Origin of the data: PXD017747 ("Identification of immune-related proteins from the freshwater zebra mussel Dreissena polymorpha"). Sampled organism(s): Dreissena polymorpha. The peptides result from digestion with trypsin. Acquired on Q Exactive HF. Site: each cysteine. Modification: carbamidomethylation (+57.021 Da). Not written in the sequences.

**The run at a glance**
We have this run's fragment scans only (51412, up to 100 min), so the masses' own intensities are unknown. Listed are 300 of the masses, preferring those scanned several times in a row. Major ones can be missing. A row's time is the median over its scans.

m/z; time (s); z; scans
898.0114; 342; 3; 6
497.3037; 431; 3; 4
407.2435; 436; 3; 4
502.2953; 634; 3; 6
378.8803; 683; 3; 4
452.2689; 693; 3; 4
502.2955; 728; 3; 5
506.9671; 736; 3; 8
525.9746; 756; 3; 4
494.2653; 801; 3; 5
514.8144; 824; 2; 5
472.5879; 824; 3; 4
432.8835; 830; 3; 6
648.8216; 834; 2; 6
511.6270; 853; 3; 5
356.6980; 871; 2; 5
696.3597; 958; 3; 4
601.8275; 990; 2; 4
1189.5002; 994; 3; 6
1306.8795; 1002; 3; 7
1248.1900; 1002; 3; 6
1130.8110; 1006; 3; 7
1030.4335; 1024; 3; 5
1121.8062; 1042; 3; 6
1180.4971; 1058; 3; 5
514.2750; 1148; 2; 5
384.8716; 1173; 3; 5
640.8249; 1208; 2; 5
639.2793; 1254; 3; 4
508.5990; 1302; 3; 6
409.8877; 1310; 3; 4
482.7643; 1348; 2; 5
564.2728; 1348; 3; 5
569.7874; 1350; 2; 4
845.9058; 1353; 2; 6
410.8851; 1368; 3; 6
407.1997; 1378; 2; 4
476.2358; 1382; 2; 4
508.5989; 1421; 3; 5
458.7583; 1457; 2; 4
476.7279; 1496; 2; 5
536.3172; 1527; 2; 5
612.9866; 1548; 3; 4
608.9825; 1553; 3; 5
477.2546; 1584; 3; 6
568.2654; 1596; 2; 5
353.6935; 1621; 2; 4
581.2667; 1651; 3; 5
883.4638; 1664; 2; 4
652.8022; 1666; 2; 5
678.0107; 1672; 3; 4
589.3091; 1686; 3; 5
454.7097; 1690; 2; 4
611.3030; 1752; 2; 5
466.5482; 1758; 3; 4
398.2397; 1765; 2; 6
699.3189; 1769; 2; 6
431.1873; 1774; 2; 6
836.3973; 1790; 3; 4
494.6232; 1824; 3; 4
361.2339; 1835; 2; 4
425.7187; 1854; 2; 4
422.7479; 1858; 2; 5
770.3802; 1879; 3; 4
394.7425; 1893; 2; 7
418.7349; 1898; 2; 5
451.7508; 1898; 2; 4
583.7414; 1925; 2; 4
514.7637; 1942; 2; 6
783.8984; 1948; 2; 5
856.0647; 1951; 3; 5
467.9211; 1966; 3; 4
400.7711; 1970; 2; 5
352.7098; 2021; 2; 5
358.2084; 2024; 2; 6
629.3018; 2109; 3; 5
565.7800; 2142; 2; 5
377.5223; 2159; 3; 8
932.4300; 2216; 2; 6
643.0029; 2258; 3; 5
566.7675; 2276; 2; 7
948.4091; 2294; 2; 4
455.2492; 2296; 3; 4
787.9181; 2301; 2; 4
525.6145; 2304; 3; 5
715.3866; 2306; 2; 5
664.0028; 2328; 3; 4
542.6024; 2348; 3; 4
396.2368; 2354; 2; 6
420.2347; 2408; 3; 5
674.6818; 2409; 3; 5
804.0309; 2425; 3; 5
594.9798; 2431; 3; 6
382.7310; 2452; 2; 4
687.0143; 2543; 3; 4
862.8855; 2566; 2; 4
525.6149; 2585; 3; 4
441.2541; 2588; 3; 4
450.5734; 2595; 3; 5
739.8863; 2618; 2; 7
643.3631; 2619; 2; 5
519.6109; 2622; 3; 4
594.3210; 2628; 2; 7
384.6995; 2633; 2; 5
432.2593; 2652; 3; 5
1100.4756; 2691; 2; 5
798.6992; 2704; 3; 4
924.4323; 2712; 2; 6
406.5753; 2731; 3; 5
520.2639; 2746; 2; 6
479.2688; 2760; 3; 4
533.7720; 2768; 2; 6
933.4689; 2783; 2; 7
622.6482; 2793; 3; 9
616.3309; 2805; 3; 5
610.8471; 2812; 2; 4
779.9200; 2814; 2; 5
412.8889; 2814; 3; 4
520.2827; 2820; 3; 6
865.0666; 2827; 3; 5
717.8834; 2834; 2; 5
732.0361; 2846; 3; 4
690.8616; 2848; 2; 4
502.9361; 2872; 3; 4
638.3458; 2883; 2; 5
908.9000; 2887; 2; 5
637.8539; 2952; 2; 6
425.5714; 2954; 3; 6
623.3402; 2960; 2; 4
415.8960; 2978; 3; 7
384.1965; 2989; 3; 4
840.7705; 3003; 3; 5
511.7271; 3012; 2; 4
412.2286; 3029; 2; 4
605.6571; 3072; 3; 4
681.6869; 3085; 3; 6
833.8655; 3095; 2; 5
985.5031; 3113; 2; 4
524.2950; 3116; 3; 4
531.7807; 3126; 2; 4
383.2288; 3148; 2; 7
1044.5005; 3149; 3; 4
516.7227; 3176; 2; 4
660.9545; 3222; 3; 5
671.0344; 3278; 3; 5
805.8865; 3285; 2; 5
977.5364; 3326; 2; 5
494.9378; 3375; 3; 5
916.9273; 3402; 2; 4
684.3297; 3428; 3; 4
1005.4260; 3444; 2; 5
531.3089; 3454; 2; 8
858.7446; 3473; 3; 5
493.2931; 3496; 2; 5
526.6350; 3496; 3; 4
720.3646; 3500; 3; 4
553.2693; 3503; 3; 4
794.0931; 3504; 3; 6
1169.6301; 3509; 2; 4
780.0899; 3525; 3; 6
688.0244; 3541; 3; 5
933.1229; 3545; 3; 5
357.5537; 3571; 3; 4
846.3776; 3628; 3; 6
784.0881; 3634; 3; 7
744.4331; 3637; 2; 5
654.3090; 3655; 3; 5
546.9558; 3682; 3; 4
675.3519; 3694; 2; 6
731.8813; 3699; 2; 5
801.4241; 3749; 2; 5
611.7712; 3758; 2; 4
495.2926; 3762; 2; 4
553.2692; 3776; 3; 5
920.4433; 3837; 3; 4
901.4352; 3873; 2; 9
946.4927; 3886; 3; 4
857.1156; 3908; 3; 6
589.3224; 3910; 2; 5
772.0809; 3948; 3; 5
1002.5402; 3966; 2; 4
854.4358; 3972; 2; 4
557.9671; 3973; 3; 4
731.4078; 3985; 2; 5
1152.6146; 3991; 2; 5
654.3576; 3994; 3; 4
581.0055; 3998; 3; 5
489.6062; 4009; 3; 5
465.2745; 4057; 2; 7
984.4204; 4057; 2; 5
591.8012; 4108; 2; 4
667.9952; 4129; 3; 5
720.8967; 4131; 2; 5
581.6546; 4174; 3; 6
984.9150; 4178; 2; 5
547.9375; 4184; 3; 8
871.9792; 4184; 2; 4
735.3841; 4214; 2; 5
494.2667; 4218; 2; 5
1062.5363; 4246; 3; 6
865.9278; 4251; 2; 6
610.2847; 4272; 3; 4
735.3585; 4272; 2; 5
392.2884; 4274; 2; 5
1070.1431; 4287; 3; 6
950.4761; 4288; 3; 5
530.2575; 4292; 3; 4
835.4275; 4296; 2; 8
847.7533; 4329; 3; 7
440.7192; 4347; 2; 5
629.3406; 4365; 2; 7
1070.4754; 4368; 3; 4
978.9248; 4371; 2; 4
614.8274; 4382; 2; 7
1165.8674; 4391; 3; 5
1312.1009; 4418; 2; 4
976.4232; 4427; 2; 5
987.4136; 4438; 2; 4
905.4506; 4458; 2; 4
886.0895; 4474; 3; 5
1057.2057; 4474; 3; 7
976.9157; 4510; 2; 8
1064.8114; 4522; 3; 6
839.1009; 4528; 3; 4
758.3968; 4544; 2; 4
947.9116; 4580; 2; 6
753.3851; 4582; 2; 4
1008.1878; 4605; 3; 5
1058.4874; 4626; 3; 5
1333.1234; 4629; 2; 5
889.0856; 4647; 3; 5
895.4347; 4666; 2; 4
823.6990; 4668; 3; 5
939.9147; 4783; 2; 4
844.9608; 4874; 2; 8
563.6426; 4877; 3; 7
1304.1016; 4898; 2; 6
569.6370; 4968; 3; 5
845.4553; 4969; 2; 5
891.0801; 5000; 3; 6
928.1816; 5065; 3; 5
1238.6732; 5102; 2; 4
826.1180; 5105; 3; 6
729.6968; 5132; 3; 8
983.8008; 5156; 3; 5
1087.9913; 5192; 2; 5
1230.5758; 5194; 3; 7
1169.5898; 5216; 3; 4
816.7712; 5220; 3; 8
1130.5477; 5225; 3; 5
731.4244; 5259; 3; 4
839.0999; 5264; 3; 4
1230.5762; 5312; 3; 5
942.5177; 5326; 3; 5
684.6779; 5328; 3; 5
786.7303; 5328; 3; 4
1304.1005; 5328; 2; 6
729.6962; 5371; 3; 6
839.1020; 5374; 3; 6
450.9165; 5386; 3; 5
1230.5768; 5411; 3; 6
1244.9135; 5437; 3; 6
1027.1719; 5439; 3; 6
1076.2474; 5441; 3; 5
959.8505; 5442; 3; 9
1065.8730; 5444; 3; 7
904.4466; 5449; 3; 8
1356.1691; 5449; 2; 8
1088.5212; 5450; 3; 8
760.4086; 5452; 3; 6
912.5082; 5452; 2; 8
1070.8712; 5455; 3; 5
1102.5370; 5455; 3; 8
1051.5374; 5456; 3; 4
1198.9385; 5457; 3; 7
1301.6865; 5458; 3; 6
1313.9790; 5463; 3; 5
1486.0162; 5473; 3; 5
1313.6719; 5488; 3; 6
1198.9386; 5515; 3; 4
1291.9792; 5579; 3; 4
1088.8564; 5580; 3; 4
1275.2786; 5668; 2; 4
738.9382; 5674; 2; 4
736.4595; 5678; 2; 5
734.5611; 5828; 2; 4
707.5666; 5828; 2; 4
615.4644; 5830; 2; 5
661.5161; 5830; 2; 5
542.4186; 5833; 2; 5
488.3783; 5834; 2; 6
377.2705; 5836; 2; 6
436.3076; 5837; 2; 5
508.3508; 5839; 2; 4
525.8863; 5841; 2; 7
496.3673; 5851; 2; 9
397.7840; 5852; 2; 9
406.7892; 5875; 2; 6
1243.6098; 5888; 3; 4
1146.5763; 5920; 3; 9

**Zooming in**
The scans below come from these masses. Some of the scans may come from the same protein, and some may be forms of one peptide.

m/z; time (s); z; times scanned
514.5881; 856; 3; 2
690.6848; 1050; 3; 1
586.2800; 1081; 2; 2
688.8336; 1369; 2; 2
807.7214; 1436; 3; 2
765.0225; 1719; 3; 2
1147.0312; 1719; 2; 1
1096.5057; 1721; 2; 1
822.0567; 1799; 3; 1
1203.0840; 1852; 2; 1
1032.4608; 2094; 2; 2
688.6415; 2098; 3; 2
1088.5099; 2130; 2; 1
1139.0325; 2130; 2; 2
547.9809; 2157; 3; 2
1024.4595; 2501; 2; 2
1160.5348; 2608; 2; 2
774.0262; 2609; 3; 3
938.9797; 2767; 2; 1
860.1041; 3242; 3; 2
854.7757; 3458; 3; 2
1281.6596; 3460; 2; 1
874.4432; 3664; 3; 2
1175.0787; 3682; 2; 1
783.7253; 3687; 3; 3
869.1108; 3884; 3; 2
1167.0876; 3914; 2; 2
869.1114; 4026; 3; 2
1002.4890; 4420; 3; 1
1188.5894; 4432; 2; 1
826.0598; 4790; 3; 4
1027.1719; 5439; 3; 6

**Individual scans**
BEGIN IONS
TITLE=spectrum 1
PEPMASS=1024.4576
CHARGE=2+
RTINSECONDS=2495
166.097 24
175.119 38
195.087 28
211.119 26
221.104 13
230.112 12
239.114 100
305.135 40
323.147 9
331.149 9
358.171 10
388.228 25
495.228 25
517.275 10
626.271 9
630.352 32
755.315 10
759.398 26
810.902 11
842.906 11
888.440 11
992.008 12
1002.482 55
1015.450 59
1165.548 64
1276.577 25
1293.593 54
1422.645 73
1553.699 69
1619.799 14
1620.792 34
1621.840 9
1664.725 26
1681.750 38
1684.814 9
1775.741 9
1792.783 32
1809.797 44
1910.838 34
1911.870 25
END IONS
Ions assigned: 175.119: y1 +R | 388.228: y3 +NV | 517.275: y4 +E | 630.352: y5 +L | 759.398: y6 +E | 888.440: y7 +E | 1002.482: y8 +N | 1165.548: y9 +Y | 1293.593: y10 +Q | 1422.645: y11 +E | 1553.699: y12 +M | 1681.750: y13 +Q | 1809.797: y14 +Q | 1910.838: y15 +T | 239.114: b2 +HT | 495.228: b4 +QQ | 626.271: b5 +M | 755.315: b6 +E | 1276.577: y10-NH3 | 1664.725: y13-NH3 | 1792.783: y14-NH3 | 221.104: b2-H2O | 211.119: a2 | 1015.450: p-H2O++ | 230.112: int. TQ | 358.171: int. TQQ
Ranking:
1. HTQQMEQYNEELENVR (0.99)
From: Myosin motor domain-containing protein (DPMN_026642, A0A9D4RDQ0)

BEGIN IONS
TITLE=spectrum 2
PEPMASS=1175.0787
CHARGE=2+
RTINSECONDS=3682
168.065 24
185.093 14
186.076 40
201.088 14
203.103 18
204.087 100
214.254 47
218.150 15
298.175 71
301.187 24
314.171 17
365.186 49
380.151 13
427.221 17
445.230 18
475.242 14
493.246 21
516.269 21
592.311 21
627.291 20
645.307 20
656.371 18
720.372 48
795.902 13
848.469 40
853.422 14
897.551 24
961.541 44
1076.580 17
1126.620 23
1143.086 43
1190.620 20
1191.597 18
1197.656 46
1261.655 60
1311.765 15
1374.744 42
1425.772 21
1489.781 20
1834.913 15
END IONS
Ions assigned: 218.150: y2 +AK | 365.186: y3 +M[Oxidation] | 493.246: y4 +Q | 592.311: y5 +V | 720.372: y6 +Q | 848.469: y7 +K | 961.541: y8 +L | 1076.580: y9 +D | 1190.620: y10 +N | 1261.655: y11 +A | 1374.744: y12 +L | 1489.781: y13 +D | 795.902: y14++ +T | 203.103: b2 +TT | 445.230: b4 +LE | 516.269: b5 +A | 645.307: b6 +E | 301.187: y3-CH4SO | 656.371: y6-CH4SO | 897.551: y8-CH4SO | 1126.620: y10-CH4SO | 1197.656: y11-CH4SO | 1425.772: y13-CH4SO | 185.093: b2-H2O | 298.175: b3-H2O | 427.221: b4-H2O | 627.291: b6-H2O | 1143.086: p-CH4SO++ | 201.088: int. EA | 314.171: int. LEA
Ranking:
1. TTLEAENTDLANDLKQVQM[Oxidation]AK (0.99)
From: Myosin motor domain-containing protein (DPMN_026642, A0A9D4RDQ0)

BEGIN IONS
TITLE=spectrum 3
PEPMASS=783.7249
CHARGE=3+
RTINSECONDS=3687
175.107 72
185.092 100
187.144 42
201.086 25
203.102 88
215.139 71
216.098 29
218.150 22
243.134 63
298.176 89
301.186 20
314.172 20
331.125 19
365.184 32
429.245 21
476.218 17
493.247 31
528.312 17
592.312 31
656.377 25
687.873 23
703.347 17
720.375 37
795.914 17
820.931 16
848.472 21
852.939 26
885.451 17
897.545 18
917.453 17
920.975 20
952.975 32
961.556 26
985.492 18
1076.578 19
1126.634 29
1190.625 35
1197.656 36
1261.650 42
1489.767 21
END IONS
The same neutral mass as scan 2, at another charge and at about the same time. Shared peaks include that scan's y6, y7, y8, y9, y10, y11, y13 and y14++.
Ions assigned: 218.150: y2 +AK | 365.184: y3 +M[Oxidation] | 493.247: y4 +Q | 592.312: y5 +V | 720.375: y6 +Q | 848.472: y7 +K | 961.556: y8 +L | 1076.578: y9 +D | 1190.625: y10 +N | 1261.650: y11 +A | 687.873: y12++ +L | 1489.767: y13 +D | 795.914: y14++ +T | 852.939: y15++ +N | 917.453: y16++ +E | 952.975: y17++ +A | 203.102: b2 +TT | 301.186: y3-CH4SO | 429.245: y4-CH4SO | 476.218: y4-NH3 | 528.312: y5-CH4SO | 656.377: y6-CH4SO | 703.347: y6-NH3 | 1197.656: y11-CH4SO | 820.931: y15-CH4SO++ | 885.451: y16-CH4SO++ | 920.975: y17-CH4SO++ | 185.092: b2-H2O | 298.176: b3-H2O | 175.107: a2 | 187.144: int. TL-CO | 201.086: int. EA | 215.139: int. TL | 216.098: int. NT | 243.134: int. LE | 314.172: int. LEA | 331.125: int. NTD
Ranking:
1. TTLEAENTDLANDLKQVQM[Oxidation]AK (0.99)
From: Myosin motor domain-containing protein (DPMN_026642, A0A9D4RDQ0)

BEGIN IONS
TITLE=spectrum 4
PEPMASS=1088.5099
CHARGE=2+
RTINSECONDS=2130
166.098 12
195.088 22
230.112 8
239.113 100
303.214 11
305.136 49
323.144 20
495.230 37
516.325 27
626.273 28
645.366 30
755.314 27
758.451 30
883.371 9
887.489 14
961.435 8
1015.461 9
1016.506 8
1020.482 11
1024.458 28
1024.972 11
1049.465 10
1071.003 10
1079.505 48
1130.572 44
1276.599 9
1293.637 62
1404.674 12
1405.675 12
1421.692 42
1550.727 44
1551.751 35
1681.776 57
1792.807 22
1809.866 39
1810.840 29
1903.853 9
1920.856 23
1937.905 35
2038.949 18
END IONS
Relative to scan 1, the neutral mass is about 128.10 Da heavier. Shared peaks include that scan's b2, b4, b5 and b6. Moved by the same mass: scan 1's y3 to 516.325 (y4 here), y4 to 645.366 (y5 here), y5 to 758.451 (y6 here), y6 to 887.489 (y7 here), y8 to 1130.572 (y9 here).
Ions assigned: 303.214: y2 +RK | 516.325: y4 +NV | 645.366: y5 +E | 758.451: y6 +L | 887.489: y7 +E | 1130.572: y9 +NE | 1293.637: y10 +Y | 1421.692: y11 +Q | 1550.727: y12 +E | 1681.776: y13 +M | 1809.866: y14 +Q | 1937.905: y15 +Q | 2038.949: y16 +T | 239.113: b2 +HT | 495.230: b4 +QQ | 626.273: b5 +M | 755.314: b6 +E | 883.371: b7 +Q | 1015.461: b16++ | 1276.599: y10-NH3 | 1404.674: y11-NH3 | 1792.807: y14-NH3 | 1920.856: y15-NH3 | 1079.505: p-H2O++ | 230.112: int. TQ | 1405.675: y11-NH3 isotope
Ranking:
1. HTQQMEQYNEELENVRK (0.99)
From: Myosin motor domain-containing protein (DPMN_026642, A0A9D4RDQ0)

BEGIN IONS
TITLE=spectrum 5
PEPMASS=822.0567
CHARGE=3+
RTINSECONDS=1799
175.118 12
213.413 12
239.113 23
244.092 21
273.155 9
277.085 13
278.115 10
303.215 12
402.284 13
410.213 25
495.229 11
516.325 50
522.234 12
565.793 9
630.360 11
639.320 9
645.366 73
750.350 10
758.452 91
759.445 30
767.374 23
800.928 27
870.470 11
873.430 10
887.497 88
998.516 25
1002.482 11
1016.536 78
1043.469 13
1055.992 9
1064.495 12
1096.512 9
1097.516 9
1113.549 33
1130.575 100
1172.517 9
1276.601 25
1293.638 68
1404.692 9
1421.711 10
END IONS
Relative to scan 4, the neutral mass is about 288.14 Da heavier. Shared peaks include that scan's y2, y4, y5, y6, y7, y9, y10 and y11. Moved by the same mass: that scan's b6 to 1043.469 (b8 here).
Ions assigned: 303.215: y2 +RK | 402.284: y3 +V | 516.325: y4 +N | 645.366: y5 +E | 758.452: y6 +L | 887.497: y7 +E | 1016.536: y8 +E | 1130.575: y9 +N | 565.793: y9++ | 1293.638: y10 +Y | 1421.711: y11 +Q | 1096.512: y17++ | 273.155: b2 +TK[Carbamyl] | 410.213: b3 +H | 639.320: b5 +TQ | 767.374: b6 +Q | 1043.469: b8 +M[Oxidation]E | 522.234: b8++ | 870.470: y7-NH3 | 998.516: y8-H2O | 1113.549: y9-NH3 | 1276.601: y10-NH3 | 1404.692: y11-NH3 | 750.350: b6-NH3 | 239.113: int. HT | 244.092: int. NE | 277.085: int. M[Oxidation]E | 278.115: int. YN | 495.229: int. HTQQ
Ranking:
1. TK[Carbamyl]HTQQM[Oxidation]EQYNEELENVRK (0.80)
2. [Carbamyl]-TKHTQQM[Oxidation]EQYNEELENVRK (0.10)
The doubt is over which residue is modified.
From: Myosin motor domain-containing protein (DPMN_026642, A0A9D4RDQ0)

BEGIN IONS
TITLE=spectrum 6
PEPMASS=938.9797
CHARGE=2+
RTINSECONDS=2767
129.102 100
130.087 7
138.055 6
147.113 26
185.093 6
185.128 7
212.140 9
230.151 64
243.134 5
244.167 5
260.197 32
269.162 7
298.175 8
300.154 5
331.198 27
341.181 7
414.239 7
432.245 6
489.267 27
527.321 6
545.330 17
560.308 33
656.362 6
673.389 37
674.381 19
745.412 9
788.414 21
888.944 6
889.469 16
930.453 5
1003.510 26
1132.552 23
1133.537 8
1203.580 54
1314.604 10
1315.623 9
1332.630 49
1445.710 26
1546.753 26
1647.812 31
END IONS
Ions assigned: 147.113: y1 +K | 260.197: y2 +L | 489.267: y4 +ND | 560.308: y5 +A | 673.389: y6 +L | 788.414: y7 +D | 889.469: y8 +T | 1003.510: y9 +N | 1132.552: y10 +E | 1203.580: y11 +A | 1332.630: y12 +E | 1445.710: y13 +L | 1546.753: y14 +T | 1647.812: y15 +T | 230.151: b2 +TK | 331.198: b3 +T | 432.245: b4 +T | 545.330: b5 +L | 674.381: b6 +E | 745.412: b7 +A | 129.102: y1-H2O | 130.087: y1-NH3 | 1314.604: y12-H2O | 212.140: b2-H2O | 414.239: b4-H2O | 527.321: b5-H2O | 656.362: b6-H2O | 185.128: int. LA | 243.134: int. LE | 300.154: int. DLA
Ranking:
1. TKTTLEAENTDLANDLK (0.99)
From: Myosin motor domain-containing protein (DPMN_026642, A0A9D4RDQ0)

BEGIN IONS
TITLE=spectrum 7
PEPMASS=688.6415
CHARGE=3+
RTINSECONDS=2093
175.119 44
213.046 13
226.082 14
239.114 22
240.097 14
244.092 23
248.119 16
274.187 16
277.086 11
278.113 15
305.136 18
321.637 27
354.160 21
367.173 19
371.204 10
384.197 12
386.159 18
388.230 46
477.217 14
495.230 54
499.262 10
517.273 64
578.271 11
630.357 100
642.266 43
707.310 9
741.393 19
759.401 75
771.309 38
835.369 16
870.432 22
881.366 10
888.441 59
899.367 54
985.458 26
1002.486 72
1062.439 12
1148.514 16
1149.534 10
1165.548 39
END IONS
Compared with scan 1, this peptide measures about 16.00 Da heavier. The peaks in common include that scan's y1, y3, y4, y5, y6, y7, y8 and y9. Moved by the same mass: scan 1's b5 to 642.266, b6 to 771.309.
Ions assigned: 175.119: y1 +R | 274.187: y2 +V | 388.230: y3 +N | 517.273: y4 +E | 630.357: y5 +L | 759.401: y6 +E | 888.441: y7 +E | 1002.486: y8 +N | 1165.548: y9 +Y | 239.114: b2 +HT | 367.173: b3 +Q | 495.230: b4 +Q | 248.119: b4++ | 642.266: b5 +M[Oxidation] | 321.637: b5++ | 771.309: b6 +E | 386.159: b6++ | 899.367: b7 +Q | 1062.439: b8 +Y | 371.204: y3-NH3 | 499.262: y4-H2O | 741.393: y6-H2O | 870.432: y7-H2O | 985.458: y8-NH3 | 1148.514: y9-NH3 | 477.217: b4-H2O | 578.271: b5-CH4SO | 707.310: b6-CH4SO | 835.369: b7-CH4SO | 226.082: int. NE-H2O | 244.092: int. NE | 277.086: int. M[Oxidation]E | 278.113: int. YN
Ranking:
1. HTQQM[Oxidation]EQYNEELENVR (0.99)
From: Myosin motor domain-containing protein (DPMN_026642, A0A9D4RDQ0)

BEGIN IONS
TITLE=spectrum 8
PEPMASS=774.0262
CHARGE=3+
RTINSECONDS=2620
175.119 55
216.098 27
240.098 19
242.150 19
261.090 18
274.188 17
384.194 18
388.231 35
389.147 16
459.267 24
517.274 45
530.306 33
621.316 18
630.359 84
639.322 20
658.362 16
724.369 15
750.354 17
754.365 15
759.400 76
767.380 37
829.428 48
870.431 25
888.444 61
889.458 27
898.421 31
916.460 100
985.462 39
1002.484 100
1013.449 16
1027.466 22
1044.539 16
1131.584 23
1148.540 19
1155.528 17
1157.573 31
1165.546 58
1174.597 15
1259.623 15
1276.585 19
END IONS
Compared with scan 1, the neutral mass is about 272.16 Da heavier. Recurring here: that scan's y1, y3, y4, y5, y6, y7, y8 and y9. Shifted by that mass: scan 1's b4 to 767.380 (b6 here), b5 to 898.421 (b7 here), b6 to 1027.466 (b8 here).
Ions assigned: 175.119: y1 +R | 274.188: y2 +V | 388.231: y3 +N | 517.274: y4 +E | 630.359: y5 +L | 759.400: y6 +E | 888.444: y7 +E | 1002.484: y8 +N | 1165.546: y9 +Y | 639.322: b5 | 767.380: b6 +Q | 384.194: b6++ | 898.421: b7 +M | 1027.466: b8 +E | 1155.528: b9 +Q | 870.431: y7-H2O | 985.462: y8-NH3 | 1276.585: y10-NH3 | 621.316: b5-H2O | 750.354: b6-NH3 | 261.090: int. ME | 389.147: int. QME
Ranking:
1. TK[Carbamyl]HTQQMEQYNEELENVR (0.90)
From: Myosin motor domain-containing protein (DPMN_026642, A0A9D4RDQ0)

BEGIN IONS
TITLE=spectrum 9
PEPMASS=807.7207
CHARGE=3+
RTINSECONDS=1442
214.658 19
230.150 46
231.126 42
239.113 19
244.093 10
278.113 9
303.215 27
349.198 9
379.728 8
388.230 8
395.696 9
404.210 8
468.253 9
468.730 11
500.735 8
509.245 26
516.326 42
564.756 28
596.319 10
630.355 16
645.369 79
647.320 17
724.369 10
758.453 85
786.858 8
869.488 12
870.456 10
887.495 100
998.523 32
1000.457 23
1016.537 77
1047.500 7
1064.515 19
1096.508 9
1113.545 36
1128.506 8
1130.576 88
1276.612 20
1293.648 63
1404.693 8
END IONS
Compared with scan 4, the neutral mass is about 245.14 Da heavier. Shared peaks include that scan's y2, y4, y5, y6, y7, y9 and y10. Shifted by that mass: that scan's b6 to 1000.457 (b8 here), b7 to 1128.506 (b9 here).
Ions assigned: 303.215: y2 +RK | 516.326: y4 +NV | 645.369: y5 +E | 758.453: y6 +L | 379.728: y6++ | 887.495: y7 +E | 1016.537: y8 +E | 1130.576: y9 +N | 1293.648: y10 +Y | 647.320: y10++ | 1096.508: y17++ | 230.150: b2 +TK | 468.253: b4 +HT | 596.319: b5 +Q | 724.369: b6 +Q | 1000.457: b8 +M[Oxidation]E | 500.735: b8++ | 1128.506: b9 +Q | 564.756: b9++ | 869.488: y7-H2O | 870.456: y7-NH3 | 998.523: y8-H2O | 1113.545: y9-NH3 | 1276.612: y10-NH3 | 1404.693: y11-NH3 | 1064.515: y17-CH4SO++ | 349.198: b3-H2O | 239.113: int. HT | 244.093: int. NE | 278.113: int. YN
Ranking:
1. TKHTQQM[Oxidation]EQYNEELENVRK (0.99)
From: Myosin motor domain-containing protein (DPMN_026642, A0A9D4RDQ0)

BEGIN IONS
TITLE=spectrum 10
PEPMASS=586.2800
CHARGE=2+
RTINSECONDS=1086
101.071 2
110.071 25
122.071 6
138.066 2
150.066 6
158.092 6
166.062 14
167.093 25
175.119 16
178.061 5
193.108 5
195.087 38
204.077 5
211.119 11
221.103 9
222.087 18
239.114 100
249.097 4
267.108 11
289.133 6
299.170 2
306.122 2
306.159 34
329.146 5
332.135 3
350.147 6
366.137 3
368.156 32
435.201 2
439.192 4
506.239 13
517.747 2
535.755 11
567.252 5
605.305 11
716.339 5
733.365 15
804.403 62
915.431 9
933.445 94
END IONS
Ions assigned: 175.119: y1 +R | 306.159: y2 +M | 435.201: y3 +E | 506.239: y4 +A | 605.305: y5 +V | 733.365: y6 +Q | 804.403: y7 +A | 933.445: y8 +E | 535.755: y9++ +H | 239.114: b2 +TH | 368.156: b3 +E | 439.192: b4 +A | 567.252: b5 +Q | 158.092: y1-NH3 | 289.133: y2-NH3 | 716.339: y6-NH3 | 915.431: y8-H2O | 221.103: b2-H2O | 350.147: b3-H2O | 211.119: a2 | 249.097: int. HE-H2O | 267.108: int. HE | 299.170: int. AQV | 329.146: int. EAQ | 101.071: imm. Q | 110.071: imm. H
Ranking:
1. THEAQVAEMR (0.99)
From: Myosin motor domain-containing protein (DPMN_026642, A0A9D4RDQ0)

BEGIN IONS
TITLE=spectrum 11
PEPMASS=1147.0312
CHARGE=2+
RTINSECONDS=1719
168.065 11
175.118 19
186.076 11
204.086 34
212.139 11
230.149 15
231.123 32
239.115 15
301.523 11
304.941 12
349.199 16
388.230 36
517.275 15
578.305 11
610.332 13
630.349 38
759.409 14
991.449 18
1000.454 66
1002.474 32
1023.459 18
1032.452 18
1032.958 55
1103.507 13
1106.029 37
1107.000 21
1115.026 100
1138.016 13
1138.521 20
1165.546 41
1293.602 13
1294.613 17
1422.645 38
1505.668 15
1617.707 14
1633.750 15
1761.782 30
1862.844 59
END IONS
Against scan 9, this peptide measures about 128.09 Da lighter. Shared peaks include scan 9's b2 and b8. Shifted by that mass: that scan's y2 to 175.118 (y1 here), y4 to 388.230 (y3 here), y5 to 517.275 (y4 here), y6 to 630.349 (y5 here), y7 to 759.409 (y6 here).
Ions assigned: 175.118: y1 +R | 388.230: y3 +NV | 517.275: y4 +E | 630.349: y5 +L | 759.409: y6 +E | 1002.474: y8 +NE | 1165.546: y9 +Y | 1293.602: y10 +Q | 1422.645: y11 +E | 1032.452: y16++ | 230.149: b2 +TK | 1000.454: b8 | 1633.750: y13-CH4SO | 1862.844: y15-CH4SO | 1023.459: y16-H2O++ | 212.139: b2-H2O | 349.199: b3-H2O | 578.305: b5-H2O | 1115.026: p-CH4SO++ | 1138.016: p-H2O++ | 1138.521: p-NH3++ | 239.115: int. HT | 1294.613: y10 isotope
Ranking:
1. TKHTQQM[Oxidation]EQYNEELENVR (0.99)
From: Myosin motor domain-containing protein (DPMN_026642, A0A9D4RDQ0)

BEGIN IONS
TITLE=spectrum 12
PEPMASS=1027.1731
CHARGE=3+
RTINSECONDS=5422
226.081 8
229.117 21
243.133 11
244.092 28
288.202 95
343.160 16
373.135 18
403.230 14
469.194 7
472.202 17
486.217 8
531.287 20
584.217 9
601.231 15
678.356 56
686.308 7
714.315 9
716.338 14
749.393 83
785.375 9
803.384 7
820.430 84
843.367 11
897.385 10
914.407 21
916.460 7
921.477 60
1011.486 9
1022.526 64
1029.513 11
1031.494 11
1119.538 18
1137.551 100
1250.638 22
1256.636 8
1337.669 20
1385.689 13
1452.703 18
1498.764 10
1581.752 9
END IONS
Ions assigned: 288.202: y2 +LR | 403.230: y3 +D | 531.287: y4 +Q | 678.356: y5 +F | 749.393: y6 +A | 820.430: y7 +A | 921.477: y8 +T | 1022.526: y9 +T | 1137.551: y10 +D | 1250.638: y11 +L | 1337.669: y12 +S | 1452.703: y13 +D | 229.117: b2 +DL | 343.160: b3 +N | 472.202: b4 +E | 843.367: b7 +ELE | 914.407: b8 +A | 1256.636: b11 +LKT | 1385.689: b12 +E | 1498.764: b13 +L | 1119.538: y10-H2O | 584.217: b5-NH3 | 897.385: b8-NH3 | 226.081: int. NE-H2O | 243.133: int. EL | 244.092: int. NE | 373.135: int. NEE | 486.217: int. LNEE
Ranking:
1. DLNEELEALKTELEDSLDTTAAFQDLR (0.99)
From: Myosin motor domain-containing protein (DPMN_026642, A0A9D4RDQ0)

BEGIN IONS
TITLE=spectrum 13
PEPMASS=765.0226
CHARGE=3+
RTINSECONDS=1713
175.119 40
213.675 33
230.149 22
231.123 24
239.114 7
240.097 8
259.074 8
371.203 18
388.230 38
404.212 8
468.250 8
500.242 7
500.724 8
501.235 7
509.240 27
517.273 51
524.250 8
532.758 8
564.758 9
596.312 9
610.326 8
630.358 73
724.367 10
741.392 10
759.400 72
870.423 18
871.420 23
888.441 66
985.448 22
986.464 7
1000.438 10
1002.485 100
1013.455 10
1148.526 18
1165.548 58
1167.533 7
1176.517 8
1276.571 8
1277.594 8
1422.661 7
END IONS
The same neutral mass as scan 11, at another charge and at about the same time. Shared peaks include scan 11's y1, y3, y4, y5, y6, y8, y9 and y11.
Ions assigned: 175.119: y1 +R | 388.230: y3 +NV | 517.273: y4 +E | 630.358: y5 +L | 759.400: y6 +E | 888.441: y7 +E | 1002.485: y8 +N | 1165.548: y9 +Y | 1422.661: y11 +EQ | 230.149: b2 +TK | 596.312: b5 +HTQ | 724.367: b6 +Q | 500.724: b8++ +M[Oxidation]E | 564.758: b9++ +Q | 371.203: y3-NH3 | 500.242: y4-NH3 | 741.392: y6-H2O | 870.423: y7-H2O | 985.448: y8-NH3 | 1148.526: y9-NH3 | 1276.571: y10-NH3 | 239.114: int. HT
Ranking:
1. TKHTQQM[Oxidation]EQYNEELENVR (0.99)
From: Myosin motor domain-containing protein (DPMN_026642, A0A9D4RDQ0)

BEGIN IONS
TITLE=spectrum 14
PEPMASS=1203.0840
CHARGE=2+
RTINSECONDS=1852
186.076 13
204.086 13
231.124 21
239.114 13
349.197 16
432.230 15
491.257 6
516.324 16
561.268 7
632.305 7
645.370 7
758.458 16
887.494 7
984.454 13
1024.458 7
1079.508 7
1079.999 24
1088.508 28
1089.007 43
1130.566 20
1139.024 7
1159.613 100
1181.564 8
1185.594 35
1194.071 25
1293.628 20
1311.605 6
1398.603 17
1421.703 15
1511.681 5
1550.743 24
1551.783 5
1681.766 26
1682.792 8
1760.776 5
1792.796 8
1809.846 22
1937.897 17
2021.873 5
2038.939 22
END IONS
Relative to scan 9, this peptide measures about 15.99 Da lighter. Recurring here: that scan's y4, y5, y6, y7, y9 and y10. Shifted by that mass, divided by the ion's charge: that scan's b8 to 984.454, y17++ to 1088.508.
Ions assigned: 516.324: y4 | 645.370: y5 +E | 758.458: y6 +L | 887.494: y7 +E | 1130.566: y9 +NE | 1293.628: y10 +Y | 1421.703: y11 +Q | 1550.743: y12 +E | 1681.766: y13 +M | 1809.846: y14 +Q | 1937.897: y15 +Q | 2038.939: y16 +T | 1088.508: y17++ +H | 984.454: b8 | 1760.776: b14 | 1792.796: y14-NH3 | 1079.508: y17-H2O++ | 1079.999: y17-NH3++ | 349.197: b3-H2O | 1194.071: p-H2O++ | 239.114: int. HT | 1089.007: y17++ isotope
Ranking:
1. TKHTQQMEQYNEELENVRK (0.99)
From: Myosin motor domain-containing protein (DPMN_026642, A0A9D4RDQ0)

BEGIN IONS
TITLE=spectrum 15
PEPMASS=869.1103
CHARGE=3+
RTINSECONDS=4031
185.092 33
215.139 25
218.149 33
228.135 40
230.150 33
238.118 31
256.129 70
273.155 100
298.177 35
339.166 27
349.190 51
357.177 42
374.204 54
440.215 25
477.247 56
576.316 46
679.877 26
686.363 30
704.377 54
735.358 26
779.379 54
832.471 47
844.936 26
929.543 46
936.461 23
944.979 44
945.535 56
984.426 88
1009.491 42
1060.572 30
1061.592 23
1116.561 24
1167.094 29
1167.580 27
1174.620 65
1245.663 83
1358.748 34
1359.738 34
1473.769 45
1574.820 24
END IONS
Ions assigned: 218.149: y2 +AK | 349.190: y3 +M | 477.247: y4 +Q | 576.316: y5 +V | 704.377: y6 +Q | 832.471: y7 +K | 1060.572: y9 +DL | 1174.620: y10 +N | 1245.663: y11 +A | 1358.748: y12 +L | 679.877: y12++ | 1473.769: y13 +D | 1574.820: y14 +T | 844.936: y15++ +N | 944.979: y17++ +AE | 1009.491: y18++ +E | 1116.561: y20++ +TL | 1167.094: y21++ +T | 273.155: b2 +TK[Carbamyl] | 374.204: b3 +T | 936.461: y17-NH3++ | 256.129: b2-NH3 | 357.177: b3-NH3 | 215.139: int. TL | 228.135: int. QV
Ranking:
1. TK[Carbamyl]TTLEAENTDLANDLKQVQMAK (0.90)
From: Myosin motor domain-containing protein (DPMN_026642, A0A9D4RDQ0)

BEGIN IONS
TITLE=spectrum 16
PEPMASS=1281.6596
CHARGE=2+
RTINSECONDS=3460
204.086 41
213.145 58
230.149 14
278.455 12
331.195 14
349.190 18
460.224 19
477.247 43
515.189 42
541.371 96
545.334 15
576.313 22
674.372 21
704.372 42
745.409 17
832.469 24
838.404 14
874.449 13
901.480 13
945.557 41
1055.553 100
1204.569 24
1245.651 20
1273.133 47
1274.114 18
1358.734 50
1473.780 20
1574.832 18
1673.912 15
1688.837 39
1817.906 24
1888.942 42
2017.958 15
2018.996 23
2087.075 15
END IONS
Compared with scan 15, the neutral mass is about 43.00 Da lighter. The peaks in common include scan 15's y4, y5, y6, y7, y11, y12, y13 and y14. Shifted by that mass: that scan's b2 to 230.149, b3 to 331.195.
Ions assigned: 349.190: y3 +MAK | 477.247: y4 +Q | 576.313: y5 +V | 704.372: y6 +Q | 832.469: y7 +K | 945.557: y8 +L | 1245.651: y11 +AND | 1358.734: y12 +L | 1473.780: y13 +D | 1574.832: y14 +T | 1688.837: y15 +N | 1817.906: y16 +E | 1888.942: y17 +A | 2017.958: y18 +E | 230.149: b2 +TK | 331.195: b3 +T | 545.334: b5 +TL | 674.372: b6 +E | 745.409: b7 +A | 874.449: b8 +E | 1204.569: b11 +NTD | 460.224: y4-NH3 | 1273.133: p-NH3++
Ranking:
1. TKTTLEAENTDLANDLKQVQMAK (0.99)
From: Myosin motor domain-containing protein (DPMN_026642, A0A9D4RDQ0)

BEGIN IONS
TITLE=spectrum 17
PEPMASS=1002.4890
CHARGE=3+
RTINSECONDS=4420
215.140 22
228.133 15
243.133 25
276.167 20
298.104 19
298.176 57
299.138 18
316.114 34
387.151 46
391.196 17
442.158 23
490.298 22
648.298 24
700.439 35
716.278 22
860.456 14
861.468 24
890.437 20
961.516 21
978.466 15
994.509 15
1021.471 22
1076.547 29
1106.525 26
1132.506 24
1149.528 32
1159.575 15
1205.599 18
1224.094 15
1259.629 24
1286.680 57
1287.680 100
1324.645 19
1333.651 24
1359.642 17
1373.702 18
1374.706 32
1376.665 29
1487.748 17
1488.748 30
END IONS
Ions assigned: no ion series assigned
Ranking: no peptide assigned

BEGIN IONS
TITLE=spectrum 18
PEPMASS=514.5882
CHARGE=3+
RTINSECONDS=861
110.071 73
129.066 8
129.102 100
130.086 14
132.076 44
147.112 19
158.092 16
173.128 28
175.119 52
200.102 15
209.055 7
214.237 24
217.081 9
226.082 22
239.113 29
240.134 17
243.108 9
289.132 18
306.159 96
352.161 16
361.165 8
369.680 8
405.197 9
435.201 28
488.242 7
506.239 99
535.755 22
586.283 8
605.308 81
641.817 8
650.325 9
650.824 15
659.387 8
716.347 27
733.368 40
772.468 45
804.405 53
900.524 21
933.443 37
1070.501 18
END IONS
Against scan 10, this peptide measures about 370.20 Da heavier. Recurring here: scan 10's y2, y3, y4, y5, y6, y7, y8 and y9++.
Ions assigned: 175.119: y1 +R | 306.159: y2 +M | 435.201: y3 +E | 506.239: y4 +A | 605.308: y5 +V | 733.368: y6 +Q | 804.405: y7 +A | 933.443: y8 +E | 1070.501: y9 +H | 535.755: y9++ | 586.283: y10++ +T | 650.325: y11++ +K | 243.108: b2 +NQ | 369.680: b6++ | 405.197: b7++ +A | 158.092: y1-NH3 | 289.132: y2-NH3 | 716.347: y6-NH3 | 641.817: y11-NH3++ | 226.082: b2-NH3 | 361.165: b6-NH3++ | 200.102: int. AQ | 239.113: int. TH | 110.071: imm. H
Ranking:
1. NQKTHEAQVAEMR (0.99)
From: Myosin motor domain-containing protein (DPMN_026642, A0A9D4RDQ0)

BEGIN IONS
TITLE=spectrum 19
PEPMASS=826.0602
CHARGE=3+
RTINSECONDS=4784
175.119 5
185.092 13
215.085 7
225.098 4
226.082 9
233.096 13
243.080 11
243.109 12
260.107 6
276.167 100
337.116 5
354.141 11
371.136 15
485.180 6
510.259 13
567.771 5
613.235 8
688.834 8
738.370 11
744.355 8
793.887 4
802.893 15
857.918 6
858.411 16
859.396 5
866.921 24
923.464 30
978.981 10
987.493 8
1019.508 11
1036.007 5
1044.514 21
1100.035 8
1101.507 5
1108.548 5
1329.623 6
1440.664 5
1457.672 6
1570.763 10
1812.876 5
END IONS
Ions assigned: 175.119: y1 +R | 276.167: y2 +T | 1019.508: y8 | 510.259: y8++ | 567.771: y9++ +D | 688.834: y11++ +LE | 738.370: y12++ +V | 802.893: y13++ +E | 866.921: y14++ +Q | 923.464: y15++ +L | 987.493: y16++ +Q | 1044.514: y17++ +N | 1108.548: y18++ +Q | 793.887: y13-H2O++ | 857.918: y14-H2O++ | 858.411: y14-NH3++ | 978.981: y16-NH3++ | 1036.007: y17-NH3++ | 1100.035: y18-NH3++ | 243.080: b2-H2O | 371.136: b3-H2O | 485.180: b4-H2O | 613.235: b5-H2O | 233.096: a2 | 243.109: int. QN | 260.107: int. MQ
Ranking:
1. EMQNQLQEVLEDLETERDTR (0.99)
From: Myosin motor domain-containing protein (DPMN_026642, A0A9D4RDQ0)

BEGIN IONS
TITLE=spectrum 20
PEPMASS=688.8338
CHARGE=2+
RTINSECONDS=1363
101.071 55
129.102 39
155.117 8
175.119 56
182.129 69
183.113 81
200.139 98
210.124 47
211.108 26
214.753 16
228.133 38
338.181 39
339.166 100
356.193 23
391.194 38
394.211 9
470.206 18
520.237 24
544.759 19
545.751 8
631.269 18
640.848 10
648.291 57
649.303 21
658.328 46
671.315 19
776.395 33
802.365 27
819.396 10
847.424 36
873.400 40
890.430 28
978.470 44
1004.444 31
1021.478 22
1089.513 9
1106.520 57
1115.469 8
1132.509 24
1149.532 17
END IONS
Ions assigned: 175.119: y1 +R | 391.194: y3 +SE | 520.237: y4 +E | 648.291: y5 +Q | 819.396: y6 +K[Carbamyl] | 890.430: y7 +A | 1021.478: y8 +M | 1149.532: y9 +Q | 228.133: b2 +QV | 356.193: b3 +Q | 631.269: y5-NH3 | 802.365: y6-NH3 | 873.400: y7-NH3 | 1004.444: y8-NH3 | 1132.509: y9-NH3 | 210.124: b2-H2O | 211.108: b2-NH3 | 338.181: b3-H2O | 339.166: b3-NH3 | 470.206: b4-NH3 | 101.071: a1 | 200.139: a2
Ranking:
1. QVQMAK[Carbamyl]QESER (0.90)
From: Myosin motor domain-containing protein (DPMN_026642, A0A9D4RDQ0)

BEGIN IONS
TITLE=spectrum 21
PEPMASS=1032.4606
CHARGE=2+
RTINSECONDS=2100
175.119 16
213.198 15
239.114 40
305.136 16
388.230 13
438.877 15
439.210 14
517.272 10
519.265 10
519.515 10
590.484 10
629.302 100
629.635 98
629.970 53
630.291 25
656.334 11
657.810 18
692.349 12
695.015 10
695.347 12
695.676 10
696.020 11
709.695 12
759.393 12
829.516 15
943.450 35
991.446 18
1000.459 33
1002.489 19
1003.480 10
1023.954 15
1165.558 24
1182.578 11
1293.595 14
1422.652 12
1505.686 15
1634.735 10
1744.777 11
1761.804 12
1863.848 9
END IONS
The same neutral mass as scan 7, at another charge and at about the same time. The peaks in common include scan 7's b2, y1, y3, y4, y6, y8 and y9.
Ions assigned: 175.119: y1 +R | 388.230: y3 +NV | 517.272: y4 +E | 759.393: y6 +EL | 1002.489: y8 +NE | 1165.558: y9 +Y | 1293.595: y10 +Q | 1422.652: y11 +E | 239.114: b2 +HT | 1505.686: y12-CH4SO | 1761.804: y14-CH4SO | 1000.459: p-CH4SO++ | 1023.954: p-NH3++
Ranking:
1. HTQQM[Oxidation]EQYNEELENVR (0.99)
From: Myosin motor domain-containing protein (DPMN_026642, A0A9D4RDQ0)

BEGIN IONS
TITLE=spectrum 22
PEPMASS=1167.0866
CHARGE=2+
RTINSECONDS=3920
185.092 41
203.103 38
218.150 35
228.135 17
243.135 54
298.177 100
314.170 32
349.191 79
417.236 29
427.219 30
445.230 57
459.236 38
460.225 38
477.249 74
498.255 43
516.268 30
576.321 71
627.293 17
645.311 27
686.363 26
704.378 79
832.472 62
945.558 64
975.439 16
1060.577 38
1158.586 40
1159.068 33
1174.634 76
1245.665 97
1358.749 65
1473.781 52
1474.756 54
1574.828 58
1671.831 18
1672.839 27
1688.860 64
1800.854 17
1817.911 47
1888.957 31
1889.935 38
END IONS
Compared with scan 2, this peptide measures about 15.98 Da lighter. Shared peaks include that scan's b2, b4, b5, b6 and y2. Shifted by that mass: scan 2's y5 to 576.321, y6 to 704.378, y7 to 832.472, y8 to 945.558, y9 to 1060.577.
Ions assigned: 218.150: y2 +AK | 349.191: y3 +M | 477.249: y4 +Q | 576.321: y5 +V | 704.378: y6 +Q | 832.472: y7 +K | 945.558: y8 +L | 1060.577: y9 +D | 1174.634: y10 +N | 1245.665: y11 +A | 1358.749: y12 +L | 1473.781: y13 +D | 1574.828: y14 +T | 1688.860: y15 +N | 1817.911: y16 +E | 1888.957: y17 +A | 203.103: b2 +TT | 445.230: b4 +LE | 516.268: b5 +A | 645.311: b6 +E | 460.225: y4-NH3 | 1671.831: y15-NH3 | 185.092: b2-H2O | 298.177: b3-H2O | 427.219: b4-H2O | 498.255: b5-H2O | 417.236: a4 | 1158.586: p-NH3++ | 228.135: int. QV | 243.135: int. LE | 314.170: int. LEA | 1672.839: y15-NH3 isotope
Ranking:
1. TTLEAENTDLANDLKQVQMAK (0.99)
From: Myosin motor domain-containing protein (DPMN_026642, A0A9D4RDQ0)

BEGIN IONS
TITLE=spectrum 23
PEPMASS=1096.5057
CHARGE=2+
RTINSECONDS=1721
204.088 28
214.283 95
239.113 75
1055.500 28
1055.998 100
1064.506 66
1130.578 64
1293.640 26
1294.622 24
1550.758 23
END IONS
Relative to scan 4, the neutral mass is about 15.99 Da heavier. The peaks in common include scan 4's b2, y9, y10 and y12.
Ions assigned: 1130.578: y9 | 1293.640: y10 +Y | 1550.758: y12 +EQ | 239.113: b2 +HT | 1064.506: p-CH4SO++
Ranking:
1. HTQQM[Oxidation]EQYNEELENVRK (0.90)
From: Myosin motor domain-containing protein (DPMN_026642, A0A9D4RDQ0)

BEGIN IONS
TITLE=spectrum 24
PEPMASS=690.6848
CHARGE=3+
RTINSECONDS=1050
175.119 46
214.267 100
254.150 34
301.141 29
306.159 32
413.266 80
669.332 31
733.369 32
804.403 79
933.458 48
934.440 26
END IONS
Relative to scan 18, this peptide measures about 528.29 Da heavier. The peaks in common include that scan's y1, y2, y6, y7 and y8. Moved by the same mass, divided by the ion's charge: that scan's b7++ to 669.332 (b12++ here).
Ions assigned: 175.119: y1 +R | 306.159: y2 +M | 733.369: y6 | 804.403: y7 +A | 933.458: y8 +E | 669.332: b12++ | 254.150: b3-H2O
Ranking:
1. GTIEKNQKTHEAQVAEMR (0.90)
From: Myosin motor domain-containing protein (DPMN_026642, A0A9D4RDQ0)

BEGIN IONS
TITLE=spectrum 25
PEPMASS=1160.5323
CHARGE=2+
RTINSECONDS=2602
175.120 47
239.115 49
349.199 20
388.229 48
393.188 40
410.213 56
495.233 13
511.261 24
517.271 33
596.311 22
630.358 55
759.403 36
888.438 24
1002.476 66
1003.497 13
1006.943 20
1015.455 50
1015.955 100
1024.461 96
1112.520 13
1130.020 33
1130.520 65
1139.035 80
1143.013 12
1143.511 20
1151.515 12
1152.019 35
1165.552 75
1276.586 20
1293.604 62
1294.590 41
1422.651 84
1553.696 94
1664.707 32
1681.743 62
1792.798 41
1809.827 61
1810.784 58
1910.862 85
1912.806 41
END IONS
Same neutral mass as scan 8, in a different charge state and at about the same time. Recurring here: that scan's y1, y3, y4, y5, y6, y7, y8 and y9.
Ions assigned: 175.120: y1 +R | 388.229: y3 +NV | 517.271: y4 +E | 630.358: y5 +L | 759.403: y6 +E | 888.438: y7 +E | 1002.476: y8 +N | 1165.552: y9 +Y | 1293.604: y10 +Q | 1422.651: y11 +E | 1553.696: y12 +M | 1681.743: y13 +Q | 1809.827: y14 +Q | 1910.862: y15 +T | 1024.461: y16++ +H | 410.213: b3 +TK[Carbamyl]H | 511.261: b4 +T | 1276.586: y10-NH3 | 1664.707: y13-NH3 | 1792.798: y14-NH3 | 1015.455: y16-H2O++ | 1015.955: y16-NH3++ | 393.188: b3-NH3 | 1151.515: p-H2O++ | 1152.019: p-NH3++ | 239.115: int. HT | 495.233: int. HTQQ
Ranking:
1. TK[Carbamyl]HTQQMEQYNEELENVR (0.75)
2. [Carbamyl]-TKHTQQMEQYNEELENVR (0.15)
The doubt is over which residue is modified.
From: Myosin motor domain-containing protein (DPMN_026642, A0A9D4RDQ0)

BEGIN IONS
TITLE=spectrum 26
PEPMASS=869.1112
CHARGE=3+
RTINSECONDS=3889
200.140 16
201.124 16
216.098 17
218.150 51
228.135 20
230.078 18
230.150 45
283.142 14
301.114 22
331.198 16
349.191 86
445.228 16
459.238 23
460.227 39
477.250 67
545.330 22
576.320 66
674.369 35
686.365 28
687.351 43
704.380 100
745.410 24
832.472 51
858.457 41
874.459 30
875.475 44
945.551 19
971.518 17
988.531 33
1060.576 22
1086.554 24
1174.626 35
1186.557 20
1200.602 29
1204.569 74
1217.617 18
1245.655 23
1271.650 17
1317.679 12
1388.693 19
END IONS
Ions assigned: no ion series assigned
Ranking: no reliable match

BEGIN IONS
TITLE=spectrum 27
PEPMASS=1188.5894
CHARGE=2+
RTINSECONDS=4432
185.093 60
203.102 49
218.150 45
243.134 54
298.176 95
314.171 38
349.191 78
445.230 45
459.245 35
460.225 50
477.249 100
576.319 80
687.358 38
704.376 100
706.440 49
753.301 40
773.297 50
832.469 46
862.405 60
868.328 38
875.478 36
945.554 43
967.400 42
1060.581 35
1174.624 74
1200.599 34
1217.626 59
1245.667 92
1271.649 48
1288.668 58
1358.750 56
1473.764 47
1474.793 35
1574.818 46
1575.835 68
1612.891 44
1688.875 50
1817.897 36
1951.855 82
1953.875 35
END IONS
Ions assigned: no ion series assigned
Ranking: unassigned

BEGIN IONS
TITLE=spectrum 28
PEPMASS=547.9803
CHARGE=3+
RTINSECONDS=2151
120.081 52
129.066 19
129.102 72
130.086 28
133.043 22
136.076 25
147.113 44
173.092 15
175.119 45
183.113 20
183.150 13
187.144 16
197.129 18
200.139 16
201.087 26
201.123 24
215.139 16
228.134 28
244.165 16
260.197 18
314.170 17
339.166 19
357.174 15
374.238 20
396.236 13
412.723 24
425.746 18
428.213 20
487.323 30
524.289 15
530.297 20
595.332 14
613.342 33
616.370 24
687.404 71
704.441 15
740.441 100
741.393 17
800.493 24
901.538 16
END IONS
Ions assigned: 147.113: y1 +K | 260.197: y2 +I | 374.238: y3 +N | 487.323: y4 +L | 244.165: y4++ | 616.370: y5 +E | 687.404: y6 +A | 800.493: y7 +L | 901.538: y8 +T | 613.342: b5 | 741.393: b6 +Q | 129.102: y1-H2O | 130.086: y1-NH3 | 396.236: b3-NH3 | 595.332: b5-H2O | 412.723: b7-H2O++ | 314.170: int. LAE | 339.166: int. ELN-H2O | 357.174: int. ELN | 428.213: int. AELN
Ranking:
1. RKQAEQTLAELNIK (0.99)
From: Myosin motor domain-containing protein (DPMN_026642, A0A9D4RDQ0)

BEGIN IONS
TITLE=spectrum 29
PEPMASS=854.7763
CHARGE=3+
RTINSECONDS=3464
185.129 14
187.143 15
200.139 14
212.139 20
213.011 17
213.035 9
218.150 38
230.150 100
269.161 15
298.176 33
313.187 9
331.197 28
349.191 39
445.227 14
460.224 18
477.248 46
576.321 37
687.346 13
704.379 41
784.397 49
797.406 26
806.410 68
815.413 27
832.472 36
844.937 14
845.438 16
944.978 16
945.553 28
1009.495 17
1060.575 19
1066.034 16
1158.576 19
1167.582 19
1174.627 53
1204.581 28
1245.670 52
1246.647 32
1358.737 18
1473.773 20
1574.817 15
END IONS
The same neutral mass as scan 16, in a different charge state and at about the same time. The peaks in common include that scan's y5, y6, y7, y8, y11, y12, y13 and y14.
Ions assigned: 218.150: y2 +AK | 349.191: y3 +M | 477.248: y4 +Q | 576.321: y5 +V | 704.379: y6 +Q | 832.472: y7 +K | 945.553: y8 +L | 1060.575: y9 +D | 1174.627: y10 +N | 1245.670: y11 +A | 1358.737: y12 +L | 1473.773: y13 +D | 1574.817: y14 +T | 844.937: y15++ +N | 944.978: y17++ +AE | 1009.495: y18++ +E | 1066.034: y19++ +L | 230.150: b2 +TK | 331.197: b3 +T | 1204.581: b11 | 200.139: y2-H2O | 460.224: y4-NH3 | 687.346: y6-NH3 | 1158.576: y21-NH3++ | 212.139: b2-H2O | 313.187: b3-H2O | 185.129: int. LA | 445.227: int. TTLE | 845.438: y15++ isotope
Ranking:
1. TKTTLEAENTDLANDLKQVQMAK (0.99)
From: Myosin motor domain-containing protein (DPMN_026642, A0A9D4RDQ0)

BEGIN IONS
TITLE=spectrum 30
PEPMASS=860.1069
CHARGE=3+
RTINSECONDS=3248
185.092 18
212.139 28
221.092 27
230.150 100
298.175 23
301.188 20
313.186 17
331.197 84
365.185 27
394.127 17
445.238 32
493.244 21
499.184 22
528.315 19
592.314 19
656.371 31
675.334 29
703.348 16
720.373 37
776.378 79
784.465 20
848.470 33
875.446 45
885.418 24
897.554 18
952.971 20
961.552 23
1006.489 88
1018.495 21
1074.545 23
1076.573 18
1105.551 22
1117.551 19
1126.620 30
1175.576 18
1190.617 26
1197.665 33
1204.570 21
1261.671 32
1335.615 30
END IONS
Relative to scan 29, the neutral mass is about 15.99 Da heavier. The peaks in common include scan 29's b2, b3 and b11. Moved by the same mass: that scan's y3 to 365.185, y4 to 493.244, y5 to 592.314, y6 to 720.373, y7 to 848.470.
Ions assigned: 365.185: y3 +M[Oxidation]AK | 493.244: y4 +Q | 592.314: y5 +V | 720.373: y6 +Q | 848.470: y7 +K | 961.552: y8 +L | 1076.573: y9 +D | 1190.617: y10 +N | 1261.671: y11 +A | 952.971: y17++ | 230.150: b2 +TK | 331.197: b3 +T | 1204.570: b11 | 301.188: y3-CH4SO | 528.315: y5-CH4SO | 703.348: y6-NH3 | 784.465: y7-CH4SO | 897.554: y8-CH4SO | 1126.620: y10-CH4SO | 1197.665: y11-CH4SO | 212.139: b2-H2O | 313.186: b3-H2O | 656.371: b6-H2O
Ranking:
1. TKTTLEAENTDLANDLKQVQM[Oxidation]AK (0.99)
From: Myosin motor domain-containing protein (DPMN_026642, A0A9D4RDQ0)

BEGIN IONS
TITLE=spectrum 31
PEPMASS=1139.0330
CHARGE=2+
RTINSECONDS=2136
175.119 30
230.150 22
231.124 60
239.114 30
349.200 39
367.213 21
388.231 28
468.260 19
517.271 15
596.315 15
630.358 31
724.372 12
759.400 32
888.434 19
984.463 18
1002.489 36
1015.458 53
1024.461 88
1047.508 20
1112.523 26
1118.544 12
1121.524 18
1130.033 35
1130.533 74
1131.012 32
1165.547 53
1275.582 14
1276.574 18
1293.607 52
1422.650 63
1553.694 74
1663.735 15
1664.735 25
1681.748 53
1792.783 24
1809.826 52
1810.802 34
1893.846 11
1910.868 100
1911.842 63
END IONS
Against scan 13, the neutral mass is about 15.99 Da lighter. Recurring here: that scan's y3, y4, y5, y6, y7, y8, y9 and y11.
Ions assigned: 175.119: y1 +R | 388.231: y3 +NV | 517.271: y4 +E | 630.358: y5 +L | 759.400: y6 +E | 888.434: y7 +E | 1002.489: y8 +N | 1165.547: y9 +Y | 1293.607: y10 +Q | 1422.650: y11 +E | 1553.694: y12 +M | 1681.748: y13 +Q | 1809.826: y14 +Q | 1910.868: y15 +T | 1024.461: y16++ +H | 230.150: b2 +TK | 367.213: b3 +H | 468.260: b4 +T | 596.315: b5 +Q | 724.372: b6 +Q | 984.463: b8 +ME | 1112.523: b9 +Q | 1275.582: b10 +Y | 1276.574: y10-NH3 | 1663.735: y13-H2O | 1664.735: y13-NH3 | 1792.783: y14-NH3 | 1893.846: y15-NH3 | 1015.458: y16-H2O++ | 349.200: b3-H2O | 1130.033: p-H2O++ | 1130.533: p-NH3++ | 239.114: int. HT
Ranking:
1. TKHTQQMEQYNEELENVR (0.99)
From: Myosin motor domain-containing protein (DPMN_026642, A0A9D4RDQ0)

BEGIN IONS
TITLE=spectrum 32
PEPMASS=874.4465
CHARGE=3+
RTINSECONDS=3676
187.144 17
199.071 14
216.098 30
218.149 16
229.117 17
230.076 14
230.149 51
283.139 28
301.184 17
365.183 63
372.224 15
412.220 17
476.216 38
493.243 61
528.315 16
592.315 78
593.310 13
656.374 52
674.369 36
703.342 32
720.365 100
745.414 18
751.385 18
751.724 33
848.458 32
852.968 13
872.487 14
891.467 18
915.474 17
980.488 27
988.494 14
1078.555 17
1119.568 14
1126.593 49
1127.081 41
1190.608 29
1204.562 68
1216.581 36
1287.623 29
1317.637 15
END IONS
Against scan 30, the neutral mass is about 43.02 Da heavier. The peaks in common include that scan's b2, b11, y3, y4, y5 and y6. Shifted by that mass: scan 30's y9 to 1119.568.
Ions assigned: 218.149: y2 +AK | 365.183: y3 +M[Oxidation] | 493.243: y4 +Q | 592.315: y5 +V | 720.365: y6 +Q | 891.467: y7 +K[Carbamyl] | 1119.568: y9 +DL | 230.149: b2 +TK | 674.369: b6 | 745.414: b7 +A | 988.494: b9 +EN | 1204.562: b11 +TD | 1317.637: b12 +L | 301.184: y3-CH4SO | 476.216: y4-NH3 | 528.315: y5-CH4SO | 656.374: y6-CH4SO | 703.342: y6-NH3 | 1216.581: y10-NH3 | 1287.623: y11-NH3 | 216.098: int. NT | 229.117: int. DL | 230.076: int. ND
Ranking:
1. TKTTLEAENTDLANDLK[Carbamyl]QVQM[Oxidation]AK (0.90)
From: Myosin motor domain-containing protein (DPMN_026642, A0A9D4RDQ0)

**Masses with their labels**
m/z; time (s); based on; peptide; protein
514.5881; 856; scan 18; NQKTHEAQVAEMR; Myosin motor domain-containing protein (A0A9D4RDQ0)
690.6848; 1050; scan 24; GTIEKNQKTHEAQVAEMR; Myosin motor domain-containing protein (A0A9D4RDQ0)
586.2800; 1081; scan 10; THEAQVAEMR; Myosin motor domain-containing protein (A0A9D4RDQ0)
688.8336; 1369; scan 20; QVQMAK[Carbamyl]QESER; Myosin motor domain-containing protein (A0A9D4RDQ0)
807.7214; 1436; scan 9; TKHTQQM[Oxidation]EQYNEELENVRK; Myosin motor domain-containing protein (A0A9D4RDQ0)
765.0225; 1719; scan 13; TKHTQQM[Oxidation]EQYNEELENVR; Myosin motor domain-containing protein (A0A9D4RDQ0)
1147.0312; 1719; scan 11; TKHTQQM[Oxidation]EQYNEELENVR; Myosin motor domain-containing protein (A0A9D4RDQ0)
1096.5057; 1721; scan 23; HTQQM[Oxidation]EQYNEELENVRK; Myosin motor domain-containing protein (A0A9D4RDQ0)
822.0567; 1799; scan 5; TK[Carbamyl]HTQQM[Oxidation]EQYNEELENVRK (site uncertain); Myosin motor domain-containing protein (A0A9D4RDQ0)
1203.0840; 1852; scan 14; TKHTQQMEQYNEELENVRK; Myosin motor domain-containing protein (A0A9D4RDQ0)
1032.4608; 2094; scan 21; HTQQM[Oxidation]EQYNEELENVR; Myosin motor domain-containing protein (A0A9D4RDQ0)
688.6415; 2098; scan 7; HTQQM[Oxidation]EQYNEELENVR; Myosin motor domain-containing protein (A0A9D4RDQ0)
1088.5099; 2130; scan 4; HTQQMEQYNEELENVRK; Myosin motor domain-containing protein (A0A9D4RDQ0)
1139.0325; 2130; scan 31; TKHTQQMEQYNEELENVR; Myosin motor domain-containing protein (A0A9D4RDQ0)
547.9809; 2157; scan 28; RKQAEQTLAELNIK; Myosin motor domain-containing protein (A0A9D4RDQ0)
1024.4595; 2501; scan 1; HTQQMEQYNEELENVR; Myosin motor domain-containing protein (A0A9D4RDQ0)
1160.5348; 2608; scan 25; TK[Carbamyl]HTQQMEQYNEELENVR (site uncertain); Myosin motor domain-containing protein (A0A9D4RDQ0)
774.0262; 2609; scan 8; TK[Carbamyl]HTQQMEQYNEELENVR; Myosin motor domain-containing protein (A0A9D4RDQ0)
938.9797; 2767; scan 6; TKTTLEAENTDLANDLK; Myosin motor domain-containing protein (A0A9D4RDQ0)
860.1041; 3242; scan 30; TKTTLEAENTDLANDLKQVQM[Oxidation]AK; Myosin motor domain-containing protein (A0A9D4RDQ0)
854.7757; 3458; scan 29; TKTTLEAENTDLANDLKQVQMAK; Myosin motor domain-containing protein (A0A9D4RDQ0)
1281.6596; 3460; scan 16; TKTTLEAENTDLANDLKQVQMAK; Myosin motor domain-containing protein (A0A9D4RDQ0)
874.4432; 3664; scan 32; TKTTLEAENTDLANDLK[Carbamyl]QVQM[Oxidation]AK; Myosin motor domain-containing protein (A0A9D4RDQ0)
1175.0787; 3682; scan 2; TTLEAENTDLANDLKQVQM[Oxidation]AK; Myosin motor domain-containing protein (A0A9D4RDQ0)
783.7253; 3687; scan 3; TTLEAENTDLANDLKQVQM[Oxidation]AK; Myosin motor domain-containing protein (A0A9D4RDQ0)
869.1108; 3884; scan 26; unknown; -
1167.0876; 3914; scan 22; TTLEAENTDLANDLKQVQMAK; Myosin motor domain-containing protein (A0A9D4RDQ0)
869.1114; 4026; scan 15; TK[Carbamyl]TTLEAENTDLANDLKQVQMAK; Myosin motor domain-containing protein (A0A9D4RDQ0)
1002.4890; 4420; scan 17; unknown; -
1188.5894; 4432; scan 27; unknown; -
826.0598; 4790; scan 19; EMQNQLQEVLEDLETERDTR; Myosin motor domain-containing protein (A0A9D4RDQ0)
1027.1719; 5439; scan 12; DLNEELEALKTELEDSLDTTAAFQDLR; Myosin motor domain-containing protein (A0A9D4RDQ0)

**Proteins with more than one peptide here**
- Scans 1, 2, 3, 4, 5, 6, 7, 8, 9, 10, 11, 12, 13, 14, 15, 16, 18, 19, 20, 21, 22, 23, 24, 25, 28, 29, 30, 31 and 32: 14 peptides of Myosin motor domain-containing protein (DPMN_026642, A0A9D4RDQ0). These scans cover residues 1008-1027, 1036-1062, 1074-1110, 1118-1145 and 1147-1160 of its 1856 residues.